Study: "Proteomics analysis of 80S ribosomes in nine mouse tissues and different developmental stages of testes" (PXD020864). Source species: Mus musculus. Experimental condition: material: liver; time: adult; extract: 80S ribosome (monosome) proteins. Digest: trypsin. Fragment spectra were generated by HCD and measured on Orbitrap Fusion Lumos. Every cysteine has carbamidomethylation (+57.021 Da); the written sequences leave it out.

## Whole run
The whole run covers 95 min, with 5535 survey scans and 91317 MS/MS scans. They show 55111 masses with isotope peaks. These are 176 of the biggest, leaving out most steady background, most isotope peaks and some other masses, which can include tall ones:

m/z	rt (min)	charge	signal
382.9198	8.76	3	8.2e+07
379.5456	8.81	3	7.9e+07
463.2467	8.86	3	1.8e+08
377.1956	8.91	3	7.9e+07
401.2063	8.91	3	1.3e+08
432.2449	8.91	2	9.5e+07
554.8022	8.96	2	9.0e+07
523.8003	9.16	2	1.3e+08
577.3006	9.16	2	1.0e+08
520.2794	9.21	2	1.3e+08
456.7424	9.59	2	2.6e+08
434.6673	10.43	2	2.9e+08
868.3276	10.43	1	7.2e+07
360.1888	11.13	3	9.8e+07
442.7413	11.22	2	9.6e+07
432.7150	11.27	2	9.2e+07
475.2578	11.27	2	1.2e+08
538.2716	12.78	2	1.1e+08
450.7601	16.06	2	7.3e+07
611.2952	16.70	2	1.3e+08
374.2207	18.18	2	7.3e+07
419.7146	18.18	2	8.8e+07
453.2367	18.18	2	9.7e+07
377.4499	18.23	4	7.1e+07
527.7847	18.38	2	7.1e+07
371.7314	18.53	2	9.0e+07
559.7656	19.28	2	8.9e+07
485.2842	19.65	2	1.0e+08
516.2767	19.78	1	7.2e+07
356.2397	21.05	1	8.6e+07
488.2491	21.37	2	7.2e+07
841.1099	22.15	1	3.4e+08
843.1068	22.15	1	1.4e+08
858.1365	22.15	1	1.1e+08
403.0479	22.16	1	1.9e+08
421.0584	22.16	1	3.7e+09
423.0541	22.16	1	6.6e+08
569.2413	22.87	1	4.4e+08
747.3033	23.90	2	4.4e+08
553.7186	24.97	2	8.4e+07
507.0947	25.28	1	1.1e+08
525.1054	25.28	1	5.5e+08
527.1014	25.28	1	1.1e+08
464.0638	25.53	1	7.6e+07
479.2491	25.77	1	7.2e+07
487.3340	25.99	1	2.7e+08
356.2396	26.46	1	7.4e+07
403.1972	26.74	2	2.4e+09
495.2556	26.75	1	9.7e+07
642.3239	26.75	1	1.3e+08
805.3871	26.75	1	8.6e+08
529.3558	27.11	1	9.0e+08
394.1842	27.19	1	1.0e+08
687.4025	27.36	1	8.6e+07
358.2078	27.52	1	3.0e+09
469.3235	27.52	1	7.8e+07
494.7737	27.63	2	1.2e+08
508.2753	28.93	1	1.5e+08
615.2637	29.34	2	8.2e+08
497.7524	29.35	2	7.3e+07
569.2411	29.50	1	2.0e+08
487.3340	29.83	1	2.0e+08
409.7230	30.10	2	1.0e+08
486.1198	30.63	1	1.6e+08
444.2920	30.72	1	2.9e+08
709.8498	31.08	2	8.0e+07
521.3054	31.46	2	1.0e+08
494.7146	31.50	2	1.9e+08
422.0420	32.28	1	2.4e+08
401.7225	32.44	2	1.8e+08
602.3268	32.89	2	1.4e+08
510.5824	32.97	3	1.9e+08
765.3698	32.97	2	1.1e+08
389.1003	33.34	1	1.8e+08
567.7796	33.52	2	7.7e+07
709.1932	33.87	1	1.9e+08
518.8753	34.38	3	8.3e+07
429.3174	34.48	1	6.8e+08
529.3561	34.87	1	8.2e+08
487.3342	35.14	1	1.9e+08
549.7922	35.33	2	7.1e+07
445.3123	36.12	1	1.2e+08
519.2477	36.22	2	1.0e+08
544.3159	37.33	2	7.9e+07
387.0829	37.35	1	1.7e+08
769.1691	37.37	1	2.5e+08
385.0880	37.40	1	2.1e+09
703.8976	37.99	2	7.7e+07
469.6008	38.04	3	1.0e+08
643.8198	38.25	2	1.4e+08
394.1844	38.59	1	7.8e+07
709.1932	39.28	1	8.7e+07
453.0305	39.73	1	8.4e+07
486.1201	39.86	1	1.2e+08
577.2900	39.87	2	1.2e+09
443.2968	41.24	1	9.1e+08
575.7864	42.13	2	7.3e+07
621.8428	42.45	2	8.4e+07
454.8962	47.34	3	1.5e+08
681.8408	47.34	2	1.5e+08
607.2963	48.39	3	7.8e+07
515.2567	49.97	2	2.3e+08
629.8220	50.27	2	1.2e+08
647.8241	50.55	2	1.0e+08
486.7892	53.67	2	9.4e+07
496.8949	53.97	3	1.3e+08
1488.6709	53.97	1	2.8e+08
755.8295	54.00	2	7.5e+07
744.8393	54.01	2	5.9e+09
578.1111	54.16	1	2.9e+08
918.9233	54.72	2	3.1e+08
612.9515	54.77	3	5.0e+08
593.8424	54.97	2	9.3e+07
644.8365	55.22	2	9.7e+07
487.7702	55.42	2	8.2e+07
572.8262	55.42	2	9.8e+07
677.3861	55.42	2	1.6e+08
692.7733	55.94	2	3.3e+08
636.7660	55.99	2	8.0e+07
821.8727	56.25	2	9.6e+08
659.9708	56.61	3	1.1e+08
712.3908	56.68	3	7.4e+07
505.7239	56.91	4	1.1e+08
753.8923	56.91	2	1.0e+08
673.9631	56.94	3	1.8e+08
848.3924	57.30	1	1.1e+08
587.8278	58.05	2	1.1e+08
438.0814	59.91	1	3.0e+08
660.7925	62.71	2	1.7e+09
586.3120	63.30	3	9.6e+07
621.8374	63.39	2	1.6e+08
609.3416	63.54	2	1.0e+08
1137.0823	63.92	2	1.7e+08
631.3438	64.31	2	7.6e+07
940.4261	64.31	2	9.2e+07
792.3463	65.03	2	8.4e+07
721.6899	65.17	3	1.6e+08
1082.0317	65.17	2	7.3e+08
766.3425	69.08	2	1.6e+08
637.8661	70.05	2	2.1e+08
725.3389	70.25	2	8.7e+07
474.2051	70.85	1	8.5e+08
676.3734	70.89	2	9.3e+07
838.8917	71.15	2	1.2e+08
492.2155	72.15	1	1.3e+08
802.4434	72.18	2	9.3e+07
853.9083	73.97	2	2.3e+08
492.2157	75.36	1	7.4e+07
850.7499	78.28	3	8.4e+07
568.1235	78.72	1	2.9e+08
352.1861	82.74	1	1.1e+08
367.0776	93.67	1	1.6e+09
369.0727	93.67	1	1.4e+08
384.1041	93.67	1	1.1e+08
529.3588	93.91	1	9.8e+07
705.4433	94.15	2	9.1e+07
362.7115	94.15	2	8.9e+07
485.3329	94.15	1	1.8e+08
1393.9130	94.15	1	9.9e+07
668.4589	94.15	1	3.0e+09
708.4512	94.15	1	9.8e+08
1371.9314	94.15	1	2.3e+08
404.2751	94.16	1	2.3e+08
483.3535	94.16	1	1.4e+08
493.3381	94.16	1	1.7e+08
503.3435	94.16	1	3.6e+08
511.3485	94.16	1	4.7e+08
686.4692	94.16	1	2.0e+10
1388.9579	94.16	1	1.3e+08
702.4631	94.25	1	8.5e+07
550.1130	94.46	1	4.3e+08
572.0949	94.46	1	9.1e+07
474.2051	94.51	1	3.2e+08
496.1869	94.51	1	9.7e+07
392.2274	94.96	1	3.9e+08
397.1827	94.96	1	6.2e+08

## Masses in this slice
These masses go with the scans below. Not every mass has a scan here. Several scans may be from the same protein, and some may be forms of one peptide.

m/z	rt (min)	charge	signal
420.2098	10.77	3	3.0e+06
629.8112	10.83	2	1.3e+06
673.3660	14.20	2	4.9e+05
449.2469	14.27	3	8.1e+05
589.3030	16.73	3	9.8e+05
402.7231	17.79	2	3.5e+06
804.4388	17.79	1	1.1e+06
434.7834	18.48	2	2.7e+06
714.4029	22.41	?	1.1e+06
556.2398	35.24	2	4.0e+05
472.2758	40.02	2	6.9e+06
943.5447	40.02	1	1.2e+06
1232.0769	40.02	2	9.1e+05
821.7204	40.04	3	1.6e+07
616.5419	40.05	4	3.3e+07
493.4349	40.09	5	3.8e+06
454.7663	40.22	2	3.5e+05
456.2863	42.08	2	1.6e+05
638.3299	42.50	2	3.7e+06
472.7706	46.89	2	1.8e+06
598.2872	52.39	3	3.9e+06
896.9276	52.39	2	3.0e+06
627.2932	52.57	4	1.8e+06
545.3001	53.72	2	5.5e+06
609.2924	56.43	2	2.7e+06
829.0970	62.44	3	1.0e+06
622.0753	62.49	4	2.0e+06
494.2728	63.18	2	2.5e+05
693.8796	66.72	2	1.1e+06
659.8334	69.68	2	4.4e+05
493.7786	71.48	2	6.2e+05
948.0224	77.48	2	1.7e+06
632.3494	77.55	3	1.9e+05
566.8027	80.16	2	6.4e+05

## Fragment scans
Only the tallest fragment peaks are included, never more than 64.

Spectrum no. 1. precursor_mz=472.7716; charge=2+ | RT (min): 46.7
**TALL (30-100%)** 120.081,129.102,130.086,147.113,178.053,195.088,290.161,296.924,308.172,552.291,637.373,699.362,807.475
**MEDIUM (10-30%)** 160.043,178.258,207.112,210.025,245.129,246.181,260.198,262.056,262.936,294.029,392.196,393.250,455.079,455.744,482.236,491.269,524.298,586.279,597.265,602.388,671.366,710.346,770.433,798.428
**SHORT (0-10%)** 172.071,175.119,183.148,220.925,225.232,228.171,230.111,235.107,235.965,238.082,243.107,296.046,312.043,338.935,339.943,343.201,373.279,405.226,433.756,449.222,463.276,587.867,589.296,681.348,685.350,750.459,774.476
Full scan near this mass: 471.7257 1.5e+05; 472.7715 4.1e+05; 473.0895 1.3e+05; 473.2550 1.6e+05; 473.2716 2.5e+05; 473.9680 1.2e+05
Marked peaks:
- 147.113: y1+
- 246.181: y2+
- 393.250: y3+
- 637.373: y5+
- 750.459: y6+
- 807.475: y7+
- 195.088: b2+
- 308.172: b3+
- 405.226: b4+
- 552.291: b5+
- 699.362: b6+
- 798.428: b7+
- 129.102: y1-H2O+
- 130.086: y1-NH3+
- 228.171: y2-H2O+
- 290.161: b3-H2O+
- 681.348: b6-H2O+
- 524.298: a5+
- 671.366: a6+
- 770.433: a7+
- 245.129: internal-PF
- 392.196: internal-PFF
- 491.269: internal-PFFV
- 120.081: immonium F
Likeliest peptide: HGIPFFVK
Confidence in the match: high
Other possibilities: none
From: Murinoglobulin-1 (Mug1, P28665) (or a close relative)

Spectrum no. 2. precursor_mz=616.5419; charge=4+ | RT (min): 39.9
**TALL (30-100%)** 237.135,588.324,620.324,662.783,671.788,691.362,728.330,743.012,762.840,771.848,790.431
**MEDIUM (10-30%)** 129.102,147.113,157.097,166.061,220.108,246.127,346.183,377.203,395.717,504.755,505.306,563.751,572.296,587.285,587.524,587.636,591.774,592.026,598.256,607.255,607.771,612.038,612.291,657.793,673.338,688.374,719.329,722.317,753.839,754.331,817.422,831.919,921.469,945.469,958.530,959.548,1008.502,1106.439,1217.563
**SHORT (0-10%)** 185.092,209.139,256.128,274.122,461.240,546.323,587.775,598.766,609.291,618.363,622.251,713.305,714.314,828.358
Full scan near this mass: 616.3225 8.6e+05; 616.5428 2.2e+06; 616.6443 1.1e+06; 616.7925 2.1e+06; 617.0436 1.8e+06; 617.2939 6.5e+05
Marked peaks:
- 147.113: y1+
- 377.203: y3+
- 620.324: y5+
- 691.362: y6+
- 346.183: y6++
- 790.431: y7+
- 395.717: y7++
- 921.469: y8+
- 461.240: y8++
- 1008.502: y9+
- 504.755: y9++
- 743.012: y19+++
- 591.774: y20++++
- 237.135: b2+
- 563.751: b9++
- 671.788: b11++
- 728.330: b12++
- 771.848: b13++
- 129.102: y1-H2O+
- 598.256: b10-H2O++
- 662.783: b11-H2O++
- 719.329: b12-H2O++
- 762.840: b13-H2O++
- 828.358: b14-H2O++
- 209.139: a2+
- 612.038: p-H2O++++
- 612.291: p-NH3++++
- 592.026: y20++++ M+1
Likeliest peptide: VHTVRDEECSELSMVADKTEK
Confidence in the match: high
Other possibilities: none
From: Major urinary protein 17 (Mup17, B5X0G2)

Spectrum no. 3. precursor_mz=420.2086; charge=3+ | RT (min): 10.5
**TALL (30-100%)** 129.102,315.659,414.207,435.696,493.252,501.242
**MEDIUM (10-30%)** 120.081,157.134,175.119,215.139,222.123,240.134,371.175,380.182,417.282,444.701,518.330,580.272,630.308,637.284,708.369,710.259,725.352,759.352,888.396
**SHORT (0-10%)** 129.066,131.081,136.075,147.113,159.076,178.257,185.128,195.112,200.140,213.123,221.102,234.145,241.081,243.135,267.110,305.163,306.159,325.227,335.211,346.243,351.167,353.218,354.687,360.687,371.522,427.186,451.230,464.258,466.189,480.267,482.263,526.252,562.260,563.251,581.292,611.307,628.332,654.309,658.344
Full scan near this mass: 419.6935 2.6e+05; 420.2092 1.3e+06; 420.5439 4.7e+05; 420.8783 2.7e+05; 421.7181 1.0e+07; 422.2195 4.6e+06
Marked peaks:
- 175.119: y1+
- 493.252: y4+
- 630.308: y5+
- 315.659: y5++
- 759.352: y6+
- 380.182: y6++
- 888.396: y7+
- 444.701: y7++
- 501.242: y8++
- 305.163: y2-NH3+
- 371.175: y6-H2O++
- 435.696: y7-H2O++
- 240.134: b2-H2O+
- 353.218: b3-H2O+
- 482.263: b4-H2O+
- 611.307: b5-H2O+
- 414.207: p-H2O+++
- 215.139: internal-IE-CO
- 243.135: internal-IE
- 267.110: internal-EH
- 120.081: immonium F
Likeliest peptide: EKIEEHGNFR
Confidence in the match: high
Other possibilities: none
From: Major urinary protein 17 (Mup17, B5X0G2)

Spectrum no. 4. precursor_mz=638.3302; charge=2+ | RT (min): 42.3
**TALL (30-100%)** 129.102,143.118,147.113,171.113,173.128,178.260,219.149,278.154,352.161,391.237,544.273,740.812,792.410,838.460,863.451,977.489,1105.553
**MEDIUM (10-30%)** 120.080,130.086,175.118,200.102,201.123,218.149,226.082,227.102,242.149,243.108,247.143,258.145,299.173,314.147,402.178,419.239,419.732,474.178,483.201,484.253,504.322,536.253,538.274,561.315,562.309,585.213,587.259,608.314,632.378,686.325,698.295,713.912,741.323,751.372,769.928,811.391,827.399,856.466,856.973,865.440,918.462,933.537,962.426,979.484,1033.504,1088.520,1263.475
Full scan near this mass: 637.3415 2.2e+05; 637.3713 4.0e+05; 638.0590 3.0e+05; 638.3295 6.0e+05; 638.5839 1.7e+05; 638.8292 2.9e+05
Marked peaks:
- 147.113: y1+
- 278.154: y2+
- 391.237: y3+
- 504.322: y4+
- 632.378: y5+
- 792.410: y6+
- 863.451: y7+
- 977.489: y8+
- 1105.553: y9+
- 171.113: b2+
- 299.173: b3+
- 484.253: b5+
- 129.102: y1-H2O+
- 130.086: y1-NH3+
- 1088.520: y9-NH3+
- 143.118: a2+
- 242.149: internal-QI
- 243.108: internal-QN
- 314.147: internal-QNA
- 402.178: internal-CQI
- 474.178: internal-QNAC
Likeliest peptide: AVQNACQILMK
Confidence in the match: high
Other possibilities: none
From: Aldehyde oxidase 3 (Aox3, G3X982)

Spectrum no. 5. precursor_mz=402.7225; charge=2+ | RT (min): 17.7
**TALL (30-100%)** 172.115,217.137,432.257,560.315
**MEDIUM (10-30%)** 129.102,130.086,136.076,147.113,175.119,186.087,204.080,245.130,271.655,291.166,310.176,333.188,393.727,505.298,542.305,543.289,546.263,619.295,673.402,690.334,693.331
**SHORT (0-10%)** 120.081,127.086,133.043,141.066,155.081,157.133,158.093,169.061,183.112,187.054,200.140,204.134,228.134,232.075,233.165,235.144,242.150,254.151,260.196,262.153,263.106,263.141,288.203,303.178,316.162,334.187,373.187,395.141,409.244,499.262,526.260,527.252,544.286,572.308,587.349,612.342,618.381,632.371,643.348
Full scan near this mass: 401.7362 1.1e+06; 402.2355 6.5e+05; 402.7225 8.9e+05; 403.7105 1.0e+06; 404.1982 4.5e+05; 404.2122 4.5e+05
Marked peaks:
- 175.119: y1+
- 262.153: y2+
- 333.188: y3+
- 432.257: y4+
- 560.315: y5+
- 673.402: y6+
- 245.130: b2+
- 373.187: b3+
- 543.289: b5+
- 158.093: y1-NH3+
- 316.162: y3-NH3+
- 542.305: y5-H2O+
- 271.655: y5-H2O++
- 526.260: b5-NH3+
- 217.137: a2+
- 200.140: internal-QV-CO
- 228.134: internal-QV
- 242.150: internal-IQ
Likeliest peptide: MIQVASR
Confidence in the match: fairly high
Other possibilities: none
From: Aldehyde oxidase 3 (Aox3, G3X982) (or a close relative)

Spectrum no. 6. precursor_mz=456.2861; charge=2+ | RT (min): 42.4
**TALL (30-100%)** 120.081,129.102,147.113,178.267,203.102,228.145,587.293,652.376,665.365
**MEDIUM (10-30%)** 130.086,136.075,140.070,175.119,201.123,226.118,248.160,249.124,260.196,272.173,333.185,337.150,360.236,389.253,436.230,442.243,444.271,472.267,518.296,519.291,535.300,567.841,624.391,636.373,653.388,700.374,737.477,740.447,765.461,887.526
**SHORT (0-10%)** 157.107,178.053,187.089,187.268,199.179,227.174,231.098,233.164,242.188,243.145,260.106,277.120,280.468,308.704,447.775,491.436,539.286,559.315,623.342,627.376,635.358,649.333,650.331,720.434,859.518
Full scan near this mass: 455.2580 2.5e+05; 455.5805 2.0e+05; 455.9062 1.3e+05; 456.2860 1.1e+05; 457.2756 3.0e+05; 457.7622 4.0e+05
Marked peaks:
- 147.113: y1+
- 260.196: y2+
- 442.243: b3+
- 539.286: b4+
- 652.376: b5+
- 765.461: b6+
- 129.102: y1-H2O+
- 130.086: y1-NH3+
- 242.188: y2-H2O+
- 635.358: b5-NH3+
- 447.775: p-NH3++
Likeliest peptide: (carb)-RLEPIIK
Confidence in the match: low
Other possibilities: none
From: Aldehyde oxidase 3 (Aox3, G3X982), if the peptide is right

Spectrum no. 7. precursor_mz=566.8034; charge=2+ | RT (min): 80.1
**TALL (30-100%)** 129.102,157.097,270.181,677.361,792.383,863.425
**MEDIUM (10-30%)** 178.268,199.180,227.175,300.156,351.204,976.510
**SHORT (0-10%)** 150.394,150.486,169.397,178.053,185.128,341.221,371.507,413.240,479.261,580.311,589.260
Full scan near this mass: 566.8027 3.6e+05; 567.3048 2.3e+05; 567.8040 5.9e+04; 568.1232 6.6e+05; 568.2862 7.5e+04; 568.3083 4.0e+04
Marked peaks:
- 351.204: y3+
- 479.261: y5+
- 580.311: y6+
- 677.361: y7+
- 792.383: y8+
- 863.425: y9+
- 976.510: y10+
- 157.097: b1+
- 270.181: b2+
- 341.221: b3+
- 129.102: a1+
- 185.128: internal-LA
- 300.156: internal-LAD
Likeliest peptide: (carb)-LLADPTGAFGK
Confidence in the match: fairly high
Other possibilities: none
From: Peroxiredoxin-5, mitochondrial (Prdx5, P99029)

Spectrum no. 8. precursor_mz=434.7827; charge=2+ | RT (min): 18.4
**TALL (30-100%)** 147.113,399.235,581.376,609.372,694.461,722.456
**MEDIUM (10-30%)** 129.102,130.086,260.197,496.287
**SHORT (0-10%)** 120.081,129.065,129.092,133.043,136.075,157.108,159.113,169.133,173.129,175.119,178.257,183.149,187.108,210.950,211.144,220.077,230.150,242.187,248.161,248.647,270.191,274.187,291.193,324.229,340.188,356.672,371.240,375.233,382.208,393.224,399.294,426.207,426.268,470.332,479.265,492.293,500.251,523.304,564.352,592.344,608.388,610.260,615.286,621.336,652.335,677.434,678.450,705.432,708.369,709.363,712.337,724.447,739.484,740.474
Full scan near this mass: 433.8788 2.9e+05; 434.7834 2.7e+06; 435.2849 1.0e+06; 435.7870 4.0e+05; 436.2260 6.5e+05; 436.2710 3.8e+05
Marked peaks:
- 147.113: y1+
- 260.197: y2+
- 470.332: y4+
- 270.191: b2+
- 399.235: b3+
- 496.287: b4+
- 248.647: b4++
- 609.372: b5+
- 722.456: b6+
- 129.102: y1-H2O+
- 130.086: y1-NH3+
- 242.187: y2-H2O+
- 382.208: b3-NH3+
- 479.265: b4-NH3+
- 592.344: b5-NH3+
- 705.432: b6-NH3+
- 371.240: a3+
- 581.376: a5+
- 694.461: a6+
- 426.268: p-NH3++
- 183.149: internal-PI-CO
- 211.144: internal-PI
- 324.229: internal-PII
- 340.188: internal-LEP
Likeliest peptide: RLEPIIK
Confidence in the match: fairly high
Other possibilities: none
From: Aldehyde oxidase 3 (Aox3, G3X982)

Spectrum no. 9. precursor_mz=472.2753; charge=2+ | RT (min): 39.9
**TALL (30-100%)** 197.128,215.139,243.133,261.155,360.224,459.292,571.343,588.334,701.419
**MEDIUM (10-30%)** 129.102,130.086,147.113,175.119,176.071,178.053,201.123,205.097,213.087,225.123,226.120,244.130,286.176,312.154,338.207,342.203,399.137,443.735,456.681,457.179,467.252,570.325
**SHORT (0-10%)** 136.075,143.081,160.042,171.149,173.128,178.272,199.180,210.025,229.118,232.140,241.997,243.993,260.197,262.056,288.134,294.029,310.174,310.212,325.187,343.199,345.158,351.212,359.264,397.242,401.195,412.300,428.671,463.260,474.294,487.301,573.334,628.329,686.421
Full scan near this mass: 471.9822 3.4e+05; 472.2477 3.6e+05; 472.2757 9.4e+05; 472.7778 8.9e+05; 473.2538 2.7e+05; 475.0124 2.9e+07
Marked peaks:
- 147.113: y1+
- 261.155: y2+
- 360.224: y3+
- 459.292: y4+
- 588.334: y5+
- 701.419: y6+
- 351.212: y6++
- 243.133: b2+
- 129.102: y1-H2O+
- 130.086: y1-NH3+
- 244.130: y2-NH3+
- 343.199: y3-NH3+
- 570.325: y5-H2O+
- 225.123: b2-H2O+
- 338.207: b3-H2O+
- 467.252: b4-H2O+
- 215.139: a2+
- 201.123: internal-EV-CO
- 229.118: internal-EV
- 342.203: internal-LEV
Likeliest peptide: ELLEVVNK
Confidence in the match: high
Other possibilities: none
From: S-adenosylmethionine synthase isoform type-1 (Mat1a, Q91X83)

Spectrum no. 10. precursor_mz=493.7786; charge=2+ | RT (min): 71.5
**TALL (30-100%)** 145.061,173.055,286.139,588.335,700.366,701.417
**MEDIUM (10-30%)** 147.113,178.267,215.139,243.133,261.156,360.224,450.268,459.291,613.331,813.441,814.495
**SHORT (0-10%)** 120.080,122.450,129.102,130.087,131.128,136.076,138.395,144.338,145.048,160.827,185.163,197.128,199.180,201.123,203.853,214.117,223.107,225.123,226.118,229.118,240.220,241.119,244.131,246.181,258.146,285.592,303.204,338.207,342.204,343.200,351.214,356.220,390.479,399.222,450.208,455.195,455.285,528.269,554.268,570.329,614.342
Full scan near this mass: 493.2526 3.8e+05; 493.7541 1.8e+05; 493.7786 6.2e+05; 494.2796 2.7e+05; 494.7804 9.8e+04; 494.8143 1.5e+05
Compared with scan 9, the neutral mass is about 43.01 Da heavier. Recurring here: scan 9's y1+, y2+, y3+, y4+, y5+, y6+ and y6++. Shifted by that mass: that scan's b2+ to 286.139.
Marked peaks:
- 147.113: y1+
- 261.156: y2+
- 360.224: y3+
- 459.291: y4+
- 588.335: y5+
- 701.417: y6+
- 351.214: y6++
- 814.495: y7+
- 173.055: b1+
- 286.139: b2+
- 399.222: b3+
- 528.269: b4+
- 129.102: y1-H2O+
- 130.087: y1-NH3+
- 244.131: y2-NH3+
- 343.200: y3-NH3+
- 570.329: y5-H2O+
- 342.204: y6-H2O++
- 145.061: a1+
- 258.146: a2+
- 201.123: internal-EV-CO
- 214.117: internal-VN
- 215.139: internal-LE-CO
- 225.123: internal-LE-H2O
- 229.118: internal-EV
- 243.133: internal-LE
- 338.207: internal-LLE-H2O
- 356.220: internal-LLE
- 455.285: internal-LLEV
Likeliest peptide: (carb)-ELLEVVNK
Confidence in the match: fairly high
Other possibilities: none
From: S-adenosylmethionine synthase isoform type-1 (Mat1a, Q91X83)

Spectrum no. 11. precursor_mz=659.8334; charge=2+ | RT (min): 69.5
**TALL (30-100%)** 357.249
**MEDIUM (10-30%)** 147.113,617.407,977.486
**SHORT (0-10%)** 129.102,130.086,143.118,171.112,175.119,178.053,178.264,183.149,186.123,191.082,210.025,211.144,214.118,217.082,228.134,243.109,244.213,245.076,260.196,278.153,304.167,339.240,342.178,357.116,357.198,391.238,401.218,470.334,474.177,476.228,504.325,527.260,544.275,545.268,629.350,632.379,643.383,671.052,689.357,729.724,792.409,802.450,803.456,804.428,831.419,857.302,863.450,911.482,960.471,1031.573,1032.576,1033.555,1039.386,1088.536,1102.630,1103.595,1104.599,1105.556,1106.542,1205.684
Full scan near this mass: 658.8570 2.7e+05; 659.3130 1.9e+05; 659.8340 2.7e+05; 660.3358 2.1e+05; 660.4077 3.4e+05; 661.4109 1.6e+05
Relative to scan 4, this peptide measures about 43.01 Da heavier. Shared peaks include scan 4's y2+, y3+, y4+, y5+, y6+, y7+, y8+ and y9+. Moved by the same mass: that scan's b2+ to 214.118, b3+ to 342.178, b5+ to 527.260.
Marked peaks:
- 147.113: y1+
- 278.153: y2+
- 391.238: y3+
- 504.325: y4+
- 632.379: y5+
- 792.409: y6+
- 863.450: y7+
- 977.486: y8+
- 1105.556: y9+
- 214.118: b2+
- 342.178: b3+
- 527.260: b5+
- 129.102: y1-H2O+
- 130.086: y1-NH3+
- 960.471: y8-NH3+
- 1088.536: y9-NH3+
- 186.123: a2+
- 474.177: internal-QNAC
Likeliest peptide: (carb)-AVQNACQILMK
Confidence in the match: fairly high
Other possibilities: none
From: Aldehyde oxidase 3 (Aox3, G3X982)

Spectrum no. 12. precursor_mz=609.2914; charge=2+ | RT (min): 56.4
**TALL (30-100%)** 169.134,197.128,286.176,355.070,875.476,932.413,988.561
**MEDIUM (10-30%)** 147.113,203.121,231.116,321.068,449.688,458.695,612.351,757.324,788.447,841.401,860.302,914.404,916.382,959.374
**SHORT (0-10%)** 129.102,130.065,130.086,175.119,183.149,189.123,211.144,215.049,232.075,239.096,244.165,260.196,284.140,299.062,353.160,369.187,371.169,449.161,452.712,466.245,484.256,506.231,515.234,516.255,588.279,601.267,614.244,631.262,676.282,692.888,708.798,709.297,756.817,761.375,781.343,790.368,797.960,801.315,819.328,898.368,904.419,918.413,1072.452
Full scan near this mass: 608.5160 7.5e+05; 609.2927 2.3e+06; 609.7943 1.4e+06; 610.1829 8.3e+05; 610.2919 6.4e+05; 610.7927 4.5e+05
Marked peaks:
- 189.123: y2+
- 286.176: y3+
- 321.068: b2+
- 449.161: b3+
- 819.328: b6+
- 932.413: b7+
- 515.234: b8++
- 801.315: b6-H2O+
- 914.404: b7-H2O+
- 506.231: b8-H2O++
- 904.419: a7+
- 353.160: internal-PWS-H2O
- 371.169: internal-PWS
- 484.256: internal-PWSI
Likeliest peptide: CCKPWSIPVA
Confidence in the match: high
Other possibilities: none
From: Aldehyde oxidase 3 (Aox3, G3X982)

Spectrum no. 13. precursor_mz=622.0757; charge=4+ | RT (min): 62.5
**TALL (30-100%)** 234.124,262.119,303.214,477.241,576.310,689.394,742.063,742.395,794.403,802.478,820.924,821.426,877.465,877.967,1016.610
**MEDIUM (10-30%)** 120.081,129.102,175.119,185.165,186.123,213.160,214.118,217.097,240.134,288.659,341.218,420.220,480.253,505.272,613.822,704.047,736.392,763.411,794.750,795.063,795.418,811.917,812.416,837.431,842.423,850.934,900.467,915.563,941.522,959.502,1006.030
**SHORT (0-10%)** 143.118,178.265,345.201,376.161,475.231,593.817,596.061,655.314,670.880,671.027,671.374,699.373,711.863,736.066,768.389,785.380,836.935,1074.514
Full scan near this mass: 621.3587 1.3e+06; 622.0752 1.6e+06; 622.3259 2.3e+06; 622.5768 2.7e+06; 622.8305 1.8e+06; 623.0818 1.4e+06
Marked peaks:
- 175.119: y1+
- 303.214: y2+
- 505.272: y4+
- 576.310: y5+
- 288.659: y5++
- 689.394: y6+
- 345.201: y6++
- 802.478: y7+
- 915.563: y8+
- 1016.610: y9+
- 763.411: y13++
- 820.924: y14++
- 877.465: y15++
- 941.522: y16++
- 1006.030: y17++
- 671.027: y17+++
- 704.047: y18+++
- 742.063: y19+++
- 262.119: b2+
- 376.161: b3+
- 475.231: b4+
- 811.917: y14-H2O++
- 812.416: y14-NH3++
- 234.124: a2+
- 186.123: internal-NV-CO
- 214.118: internal-NV
- 120.081: immonium F
- 742.395: y19+++ M+1
- 821.426: y14++ M+1
- 877.967: y15++ M+1
Likeliest peptide: NFNVEKIN(deam)GEWHTIILASDKR
Confidence in the match: fairly high
Other possibilities: none
From: Major urinary protein 17 (Mup17, B5X0G2) (or a close relative)

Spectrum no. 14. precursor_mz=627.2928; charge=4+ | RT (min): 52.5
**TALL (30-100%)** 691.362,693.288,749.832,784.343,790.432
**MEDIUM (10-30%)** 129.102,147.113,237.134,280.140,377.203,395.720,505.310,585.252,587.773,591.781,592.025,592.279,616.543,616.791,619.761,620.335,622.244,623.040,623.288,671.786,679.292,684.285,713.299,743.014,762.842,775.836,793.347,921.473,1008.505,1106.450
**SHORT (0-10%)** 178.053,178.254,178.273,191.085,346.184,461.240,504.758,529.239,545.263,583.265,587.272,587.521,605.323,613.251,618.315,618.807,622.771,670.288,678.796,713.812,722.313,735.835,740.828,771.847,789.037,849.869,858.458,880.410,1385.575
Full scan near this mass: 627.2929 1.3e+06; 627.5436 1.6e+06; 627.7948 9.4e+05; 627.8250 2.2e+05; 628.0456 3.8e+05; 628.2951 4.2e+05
Against scan 2, this peptide measures about 43.00 Da heavier. Shared peaks include scan 2's y6++, y7+, y7++, y8+, y8++, y9+, y9++ and y19+++. Moved by the same mass, divided by the ion's charge: scan 2's b2+ to 280.140, b9++ to 585.252, b11++ to 693.288, b12++ to 749.832, b13++ to 793.347.
Marked peaks:
- 147.113: y1+
- 377.203: y3+
- 691.362: y6+
- 346.184: y6++
- 790.432: y7+
- 395.720: y7++
- 921.473: y8+
- 461.240: y8++
- 1008.505: y9+
- 504.758: y9++
- 743.014: y19+++
- 280.140: b2+
- 585.252: b9++
- 1385.575: b11+
- 693.288: b11++
- 749.832: b12++
- 793.347: b13++
- 529.239: b13+++
- 129.102: y1-H2O+
- 619.761: b10-H2O++
- 684.285: b11-H2O++
- 740.828: b12-H2O++
- 784.343: b13-H2O++
- 849.869: b14-H2O++
- 623.040: p-NH3++++
- 623.288: p-NH3++++ M+1
Likeliest peptide: (carb)-VHTVRDEECSELSMVADKTEK
Confidence in the match: medium
Other possibilities: none
From: Major urinary protein 17 (Mup17, B5X0G2), if the peptide is right

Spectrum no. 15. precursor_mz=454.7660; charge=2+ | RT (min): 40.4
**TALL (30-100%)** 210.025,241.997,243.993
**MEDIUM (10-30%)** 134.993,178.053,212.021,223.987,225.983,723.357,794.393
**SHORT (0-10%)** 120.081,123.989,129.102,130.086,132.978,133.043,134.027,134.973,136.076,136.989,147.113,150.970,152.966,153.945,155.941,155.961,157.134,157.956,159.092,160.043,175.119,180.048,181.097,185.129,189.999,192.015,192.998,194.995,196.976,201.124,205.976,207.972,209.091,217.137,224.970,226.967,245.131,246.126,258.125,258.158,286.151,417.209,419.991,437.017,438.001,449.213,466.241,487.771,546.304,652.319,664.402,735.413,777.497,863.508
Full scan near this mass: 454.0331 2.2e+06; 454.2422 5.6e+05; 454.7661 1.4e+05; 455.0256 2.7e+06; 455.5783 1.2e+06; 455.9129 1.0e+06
Marked peaks:
- 147.113: y1+
- 664.402: y5+
- 777.497: y6+
- 245.131: b2+
- 129.102: y1-H2O+
- 130.086: y1-NH3+
- 217.137: a2+
- 120.081: immonium F
Likeliest peptide: MLELFKK
Confidence in the match: fairly high
Other possibilities: none
From: Small ribosomal subunit protein mS39 (Ptcd3, Q14C51)
Probably co-isolated: LAAWYQR, 2+, precursor 454.24. Ions: y1+ 175.119, b2+ 185.129, y3+ 466.241, y4+ 652.319, y5+ 723.357, y6+ 794.393

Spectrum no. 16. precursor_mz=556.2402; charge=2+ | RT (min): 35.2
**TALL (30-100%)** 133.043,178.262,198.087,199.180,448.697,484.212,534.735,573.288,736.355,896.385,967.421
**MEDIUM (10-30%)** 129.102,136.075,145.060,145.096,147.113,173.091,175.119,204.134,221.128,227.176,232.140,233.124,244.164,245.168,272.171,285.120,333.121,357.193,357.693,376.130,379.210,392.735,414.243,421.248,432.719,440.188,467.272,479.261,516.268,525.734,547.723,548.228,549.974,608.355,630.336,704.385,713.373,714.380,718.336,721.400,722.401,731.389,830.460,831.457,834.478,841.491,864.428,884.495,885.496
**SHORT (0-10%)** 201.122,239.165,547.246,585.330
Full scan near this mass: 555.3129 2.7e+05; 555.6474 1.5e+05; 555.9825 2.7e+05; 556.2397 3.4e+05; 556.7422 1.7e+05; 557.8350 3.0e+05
Marked peaks:
- 175.119: y1+
- 232.140: y2+
- 379.210: y3+
- 516.268: y4+
- 573.288: y5+
- 736.355: y6+
- 896.385: y7+
- 448.697: y7++
- 967.421: y8+
- 484.212: y8++
- 145.060: b1+
- 376.130: b3+
- 440.188: y7-NH3++
- 198.087: b2-H2O+
- 547.723: p-NH3++
- 133.043: immonium C(cam)
- 136.075: immonium Y
- 548.228: p-NH3++ M+1
Likeliest peptide: (carb)-TACYGHFGR
Confidence in the match: fairly high
Other possibilities: none
From: S-adenosylmethionine synthase isoform type-1 (Mat1a, Q91X83)

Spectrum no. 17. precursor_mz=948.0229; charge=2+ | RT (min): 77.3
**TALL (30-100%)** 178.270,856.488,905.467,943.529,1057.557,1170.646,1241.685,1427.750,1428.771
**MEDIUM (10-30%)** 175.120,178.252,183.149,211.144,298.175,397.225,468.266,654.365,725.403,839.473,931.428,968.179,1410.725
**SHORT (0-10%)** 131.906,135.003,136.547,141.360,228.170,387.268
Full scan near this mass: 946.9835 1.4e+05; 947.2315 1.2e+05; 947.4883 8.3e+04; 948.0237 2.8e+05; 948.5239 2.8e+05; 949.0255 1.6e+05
Marked peaks:
- 175.120: y1+
- 387.268: y3+
- 856.488: y8+
- 943.529: y9+
- 1057.557: y10+
- 1170.646: y11+
- 1241.685: y12+
- 1427.750: y13+
- 654.365: b6+
- 725.403: b7+
- 839.473: y8-NH3+
- 1410.725: y13-NH3+
- 183.149: internal-PI-CO
- 211.144: internal-PI
- 298.175: internal-LSP
- 397.225: internal-PIW
Likeliest peptide: GLSPIWAINSPATAEVIR
Confidence in the match: fairly high
Other possibilities: none
From: Aldehyde oxidase 3 (Aox3, G3X982)

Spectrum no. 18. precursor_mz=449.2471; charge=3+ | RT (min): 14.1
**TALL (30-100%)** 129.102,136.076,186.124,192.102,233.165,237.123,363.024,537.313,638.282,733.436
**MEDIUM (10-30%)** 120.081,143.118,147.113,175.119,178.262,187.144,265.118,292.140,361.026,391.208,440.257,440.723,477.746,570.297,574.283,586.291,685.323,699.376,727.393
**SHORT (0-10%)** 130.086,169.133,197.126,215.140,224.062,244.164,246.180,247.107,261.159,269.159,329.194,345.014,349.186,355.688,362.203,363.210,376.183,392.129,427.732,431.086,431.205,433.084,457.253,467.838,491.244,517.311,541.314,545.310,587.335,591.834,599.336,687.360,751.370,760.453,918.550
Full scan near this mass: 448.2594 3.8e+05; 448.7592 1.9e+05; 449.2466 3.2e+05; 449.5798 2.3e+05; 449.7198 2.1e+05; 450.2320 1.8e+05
Marked peaks:
- 147.113: y1+
- 246.180: y2+
- 440.257: y4+
- 537.313: y5+
- 269.159: y5++
- 733.436: y7+
- 918.550: y9+
- 541.314: y10++
- 591.834: y11++
- 265.118: b2+
- 129.102: y1-H2O+
- 130.086: y1-NH3+
- 247.107: b2-H2O+
- 237.123: a2+
- 292.140: internal-PGH
- 349.186: internal-YGK
- 391.208: internal-VPGH
- 136.076: immonium Y
Likeliest peptide: YTYGKPVPGHVK
Confidence in the match: high
Other possibilities: none
From: Murinoglobulin-1 (Mug1, P28665)

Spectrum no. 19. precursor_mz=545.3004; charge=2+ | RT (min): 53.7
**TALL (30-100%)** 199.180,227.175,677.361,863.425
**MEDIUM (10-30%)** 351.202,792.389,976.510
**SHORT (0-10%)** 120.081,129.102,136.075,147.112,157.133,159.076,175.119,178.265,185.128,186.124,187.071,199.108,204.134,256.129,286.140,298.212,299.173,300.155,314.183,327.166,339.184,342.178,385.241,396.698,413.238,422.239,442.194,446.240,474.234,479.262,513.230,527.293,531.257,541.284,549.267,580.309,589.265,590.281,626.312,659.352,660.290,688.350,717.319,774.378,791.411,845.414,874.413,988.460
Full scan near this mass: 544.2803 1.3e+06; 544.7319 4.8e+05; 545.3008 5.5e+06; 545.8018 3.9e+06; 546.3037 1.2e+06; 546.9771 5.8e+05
Relative to scan 7, the neutral mass is about 43.01 Da lighter. Shared peaks include scan 7's y3+, y5+, y6+, y7+, y8+, y9+ and y10+. Moved by the same mass: scan 7's b2+ to 227.175, b3+ to 298.212.
Marked peaks:
- 147.112: y1+
- 204.134: y2+
- 351.202: y3+
- 422.239: y4+
- 479.262: y5+
- 580.309: y6+
- 677.361: y7+
- 339.184: y7++
- 792.389: y8+
- 396.698: y8++
- 863.425: y9+
- 976.510: y10+
- 227.175: b2+
- 298.212: b3+
- 413.238: b4+
- 129.102: y1-H2O+
- 186.124: y2-H2O+
- 659.352: y7-H2O+
- 774.378: y8-H2O+
- 845.414: y9-H2O+
- 199.180: a2+
- 157.133: internal-LA-CO
- 159.076: internal-TG
- 185.128: internal-LA
- 187.071: internal-AD
- 199.108: internal-PT
- 256.129: internal-PTG
- 300.155: internal-LAD
- 327.166: internal-PTGA
- 474.234: internal-PTGAF
- 531.257: internal-PTGAFG
- 120.081: immonium F
Likeliest peptide: LLADPTGAFGK
Confidence in the match: high
Other possibilities: none
From: Peroxiredoxin-5, mitochondrial (Prdx5, P99029)
Probably co-isolated: LGDVYVNDAFGTAHR, 3+, precursor 545.60. Ions: y1+ 175.119, b3+ 286.140, y5+ 541.284, y6+ 688.350, y8+ 874.413, y9+ 988.460

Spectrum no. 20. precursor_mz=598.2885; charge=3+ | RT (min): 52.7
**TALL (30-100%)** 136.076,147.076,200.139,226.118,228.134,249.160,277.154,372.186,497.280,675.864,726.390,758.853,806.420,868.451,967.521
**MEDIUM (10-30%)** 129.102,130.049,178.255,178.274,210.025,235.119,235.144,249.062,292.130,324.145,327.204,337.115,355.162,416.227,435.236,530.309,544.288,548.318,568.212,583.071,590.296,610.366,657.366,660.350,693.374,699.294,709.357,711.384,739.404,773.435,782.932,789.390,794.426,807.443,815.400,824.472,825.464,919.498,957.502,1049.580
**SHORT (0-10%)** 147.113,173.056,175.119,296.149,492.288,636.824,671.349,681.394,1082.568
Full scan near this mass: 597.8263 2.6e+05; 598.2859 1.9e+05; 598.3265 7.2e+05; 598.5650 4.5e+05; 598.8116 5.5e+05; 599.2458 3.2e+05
Marked peaks:
- 175.119: y1+
- 416.227: y4+
- 544.288: y5+
- 657.366: y6+
- 794.426: y7+
- 957.502: y8+
- 636.824: y11++
- 758.853: y13++
- 815.400: y14++
- 277.154: b2+
- 249.160: a2+
- 136.076: immonium Y
Likeliest peptide: YLDEDTVYHLQPSGR
Confidence in the match: high
Other possibilities: none
From: S-adenosylmethionine synthase isoform type-1 (Mat1a, Q91X83)
Probably co-isolated: IYLPHSLPQQ, 2+, precursor 598.33. Ions: y1+ 147.076, y3+ 372.186, b6+ 711.384, y7+ 806.420, b7+ 824.472, y8+ 919.498, b9+ 1049.580, y9+ 1082.568

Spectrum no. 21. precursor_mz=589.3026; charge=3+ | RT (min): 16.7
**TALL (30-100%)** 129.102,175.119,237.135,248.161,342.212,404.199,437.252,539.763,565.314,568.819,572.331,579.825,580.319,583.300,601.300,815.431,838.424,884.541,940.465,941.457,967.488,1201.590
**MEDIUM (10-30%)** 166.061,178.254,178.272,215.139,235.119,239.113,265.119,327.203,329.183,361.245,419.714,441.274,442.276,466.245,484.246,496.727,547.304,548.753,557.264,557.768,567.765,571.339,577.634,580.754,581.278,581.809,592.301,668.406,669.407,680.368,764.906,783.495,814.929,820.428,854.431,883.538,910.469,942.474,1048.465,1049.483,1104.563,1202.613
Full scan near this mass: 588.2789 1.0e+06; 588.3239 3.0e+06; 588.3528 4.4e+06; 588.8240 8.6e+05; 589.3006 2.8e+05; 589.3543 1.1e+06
Marked peaks:
- 175.119: y1+
- 437.252: y3+
- 680.368: y5+
- 910.469: y7+
- 967.488: y8+
- 484.246: y8++
- 1104.563: y9+
- 1201.590: y10+
- 601.300: y10++
- 814.929: y14++
- 239.113: b2+
- 466.245: b4+
- 565.314: b5+
- 592.301: y10-H2O++
- 547.304: b5-H2O+
- 838.424: b8-H2O+
- 419.714: b8-H2O++
- 940.465: b9-NH3+
- 583.300: p-H2O+++
- 327.203: internal-NLV
- 329.183: internal-TNL
Likeliest peptide: HTNLVPHGTEKDVYR
Confidence in the match: high
Other possibilities: none
From: Murinoglobulin-1 (Mug1, P28665)

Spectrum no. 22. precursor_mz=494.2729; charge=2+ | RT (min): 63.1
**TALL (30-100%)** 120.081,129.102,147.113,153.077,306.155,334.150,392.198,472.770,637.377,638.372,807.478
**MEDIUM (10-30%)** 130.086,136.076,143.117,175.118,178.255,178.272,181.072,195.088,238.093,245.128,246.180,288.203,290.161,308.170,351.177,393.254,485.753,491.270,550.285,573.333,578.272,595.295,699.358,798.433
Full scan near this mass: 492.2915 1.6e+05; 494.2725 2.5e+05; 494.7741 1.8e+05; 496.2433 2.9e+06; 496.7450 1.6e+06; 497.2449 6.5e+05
Compared with scan 1, the neutral mass is about 43.00 Da heavier. Shared peaks include that scan's y1+, y2+, y3+, y5+ and y7+. Shifted by that mass: that scan's b2+ to 238.093, b3+ to 351.177, b5+ to 595.295.
Marked peaks:
- 147.113: y1+
- 246.180: y2+
- 393.254: y3+
- 637.377: y5+
- 807.478: y7+
- 181.072: b1+
- 238.093: b2+
- 351.177: b3+
- 595.295: b5+
- 129.102: y1-H2O+
- 130.086: y1-NH3+
- 153.077: a1+
- 485.753: p-NH3++
- 245.128: internal-PF
- 392.198: internal-PFF
- 120.081: immonium F
Likeliest peptide: (carb)-HGIPFFVK
Confidence in the match: fairly high
Other possibilities: none
From: Murinoglobulin-1 (Mug1, P28665) (or a close relative)

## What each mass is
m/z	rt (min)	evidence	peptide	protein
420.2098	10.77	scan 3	EKIEEHGNFR	Mup17
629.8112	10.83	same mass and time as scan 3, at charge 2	EKIEEHGNFR	Mup17
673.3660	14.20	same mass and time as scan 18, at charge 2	YTYGKPVPGHVK	Mug1
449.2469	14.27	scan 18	YTYGKPVPGHVK	Mug1
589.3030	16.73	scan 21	HTNLVPHGTEKDVYR	Mug1
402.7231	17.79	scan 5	MIQVASR	Aox3 (or a close relative)
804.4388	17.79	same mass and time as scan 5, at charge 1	MIQVASR	Aox3 (or a close relative)
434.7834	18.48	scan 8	RLEPIIK	Aox3
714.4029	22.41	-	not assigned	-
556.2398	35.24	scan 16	(carb)-TACYGHFGR	Mat1a
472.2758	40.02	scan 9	ELLEVVNK	Mat1a
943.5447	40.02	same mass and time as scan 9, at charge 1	ELLEVVNK	Mat1a
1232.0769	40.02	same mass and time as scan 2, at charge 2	VHTVRDEECSELSMVADKTEK	Mup17
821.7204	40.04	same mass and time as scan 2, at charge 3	VHTVRDEECSELSMVADKTEK	Mup17
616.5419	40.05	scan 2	VHTVRDEECSELSMVADKTEK	Mup17
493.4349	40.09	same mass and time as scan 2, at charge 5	VHTVRDEECSELSMVADKTEK	Mup17
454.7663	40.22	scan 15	MLELFKK	Ptcd3
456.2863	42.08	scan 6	(carb)-RLEPIIK (uncertain)	Aox3, if the peptide is right
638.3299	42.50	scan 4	AVQNACQILMK	Aox3
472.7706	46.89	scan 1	HGIPFFVK	Mug1 (or a close relative)
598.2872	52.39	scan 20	YLDEDTVYHLQPSGR	Mat1a
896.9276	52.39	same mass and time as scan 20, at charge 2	YLDEDTVYHLQPSGR	Mat1a
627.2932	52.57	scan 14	(carb)-VHTVRDEECSELSMVADKTEK (uncertain)	Mup17, if the peptide is right
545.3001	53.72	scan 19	LLADPTGAFGK	Prdx5
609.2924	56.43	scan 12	CCKPWSIPVA	Aox3
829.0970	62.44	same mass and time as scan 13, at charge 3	NFNVEKIN(deam)GEWHTIILASDKR	Mup17 (or a close relative)
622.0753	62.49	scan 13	NFNVEKIN(deam)GEWHTIILASDKR	Mup17 (or a close relative)
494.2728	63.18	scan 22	(carb)-HGIPFFVK	Mug1 (or a close relative)
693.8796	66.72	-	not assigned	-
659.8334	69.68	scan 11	(carb)-AVQNACQILMK	Aox3
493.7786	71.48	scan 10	(carb)-ELLEVVNK	Mat1a
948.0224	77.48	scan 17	GLSPIWAINSPATAEVIR	Aox3
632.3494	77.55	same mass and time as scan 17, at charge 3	GLSPIWAINSPATAEVIR	Aox3
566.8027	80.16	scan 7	(carb)-LLADPTGAFGK	Prdx5

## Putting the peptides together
- Scans 1, 18, 21 and 22: 3 peptides of Murinoglobulin-1 (Mug1, P28665). These scans cover residues 254-265, 351-358 and 645-659 of its 1476 residues. 1 of the peptides could also come from a close relative.
- Scans 2, 3 and 13: 3 peptides of Major urinary protein 17 (Mup17, B5X0G2). These scans cover residues 27-57 and 74-94 of its 180 residues. 1 of the peptides could also come from a close relative. Scan 14 may belong here too.
- Scans 4, 5, 8, 11, 12 and 17: 5 peptides of Aldehyde oxidase 3 (Aox3, G3X982). These scans cover residues 1051-1057, 1094-1111, 1291-1308 and 1326-1335 of its 1335 residues. 1 of the peptides could also come from a close relative. Scan 6 may belong here too.
- Scans 9, 10, 16 and 20: 3 peptides of S-adenosylmethionine synthase isoform type-1 (Mat1a, Q91X83). These scans cover residues 236-250, 345-352 and 375-383 of its 396 residues.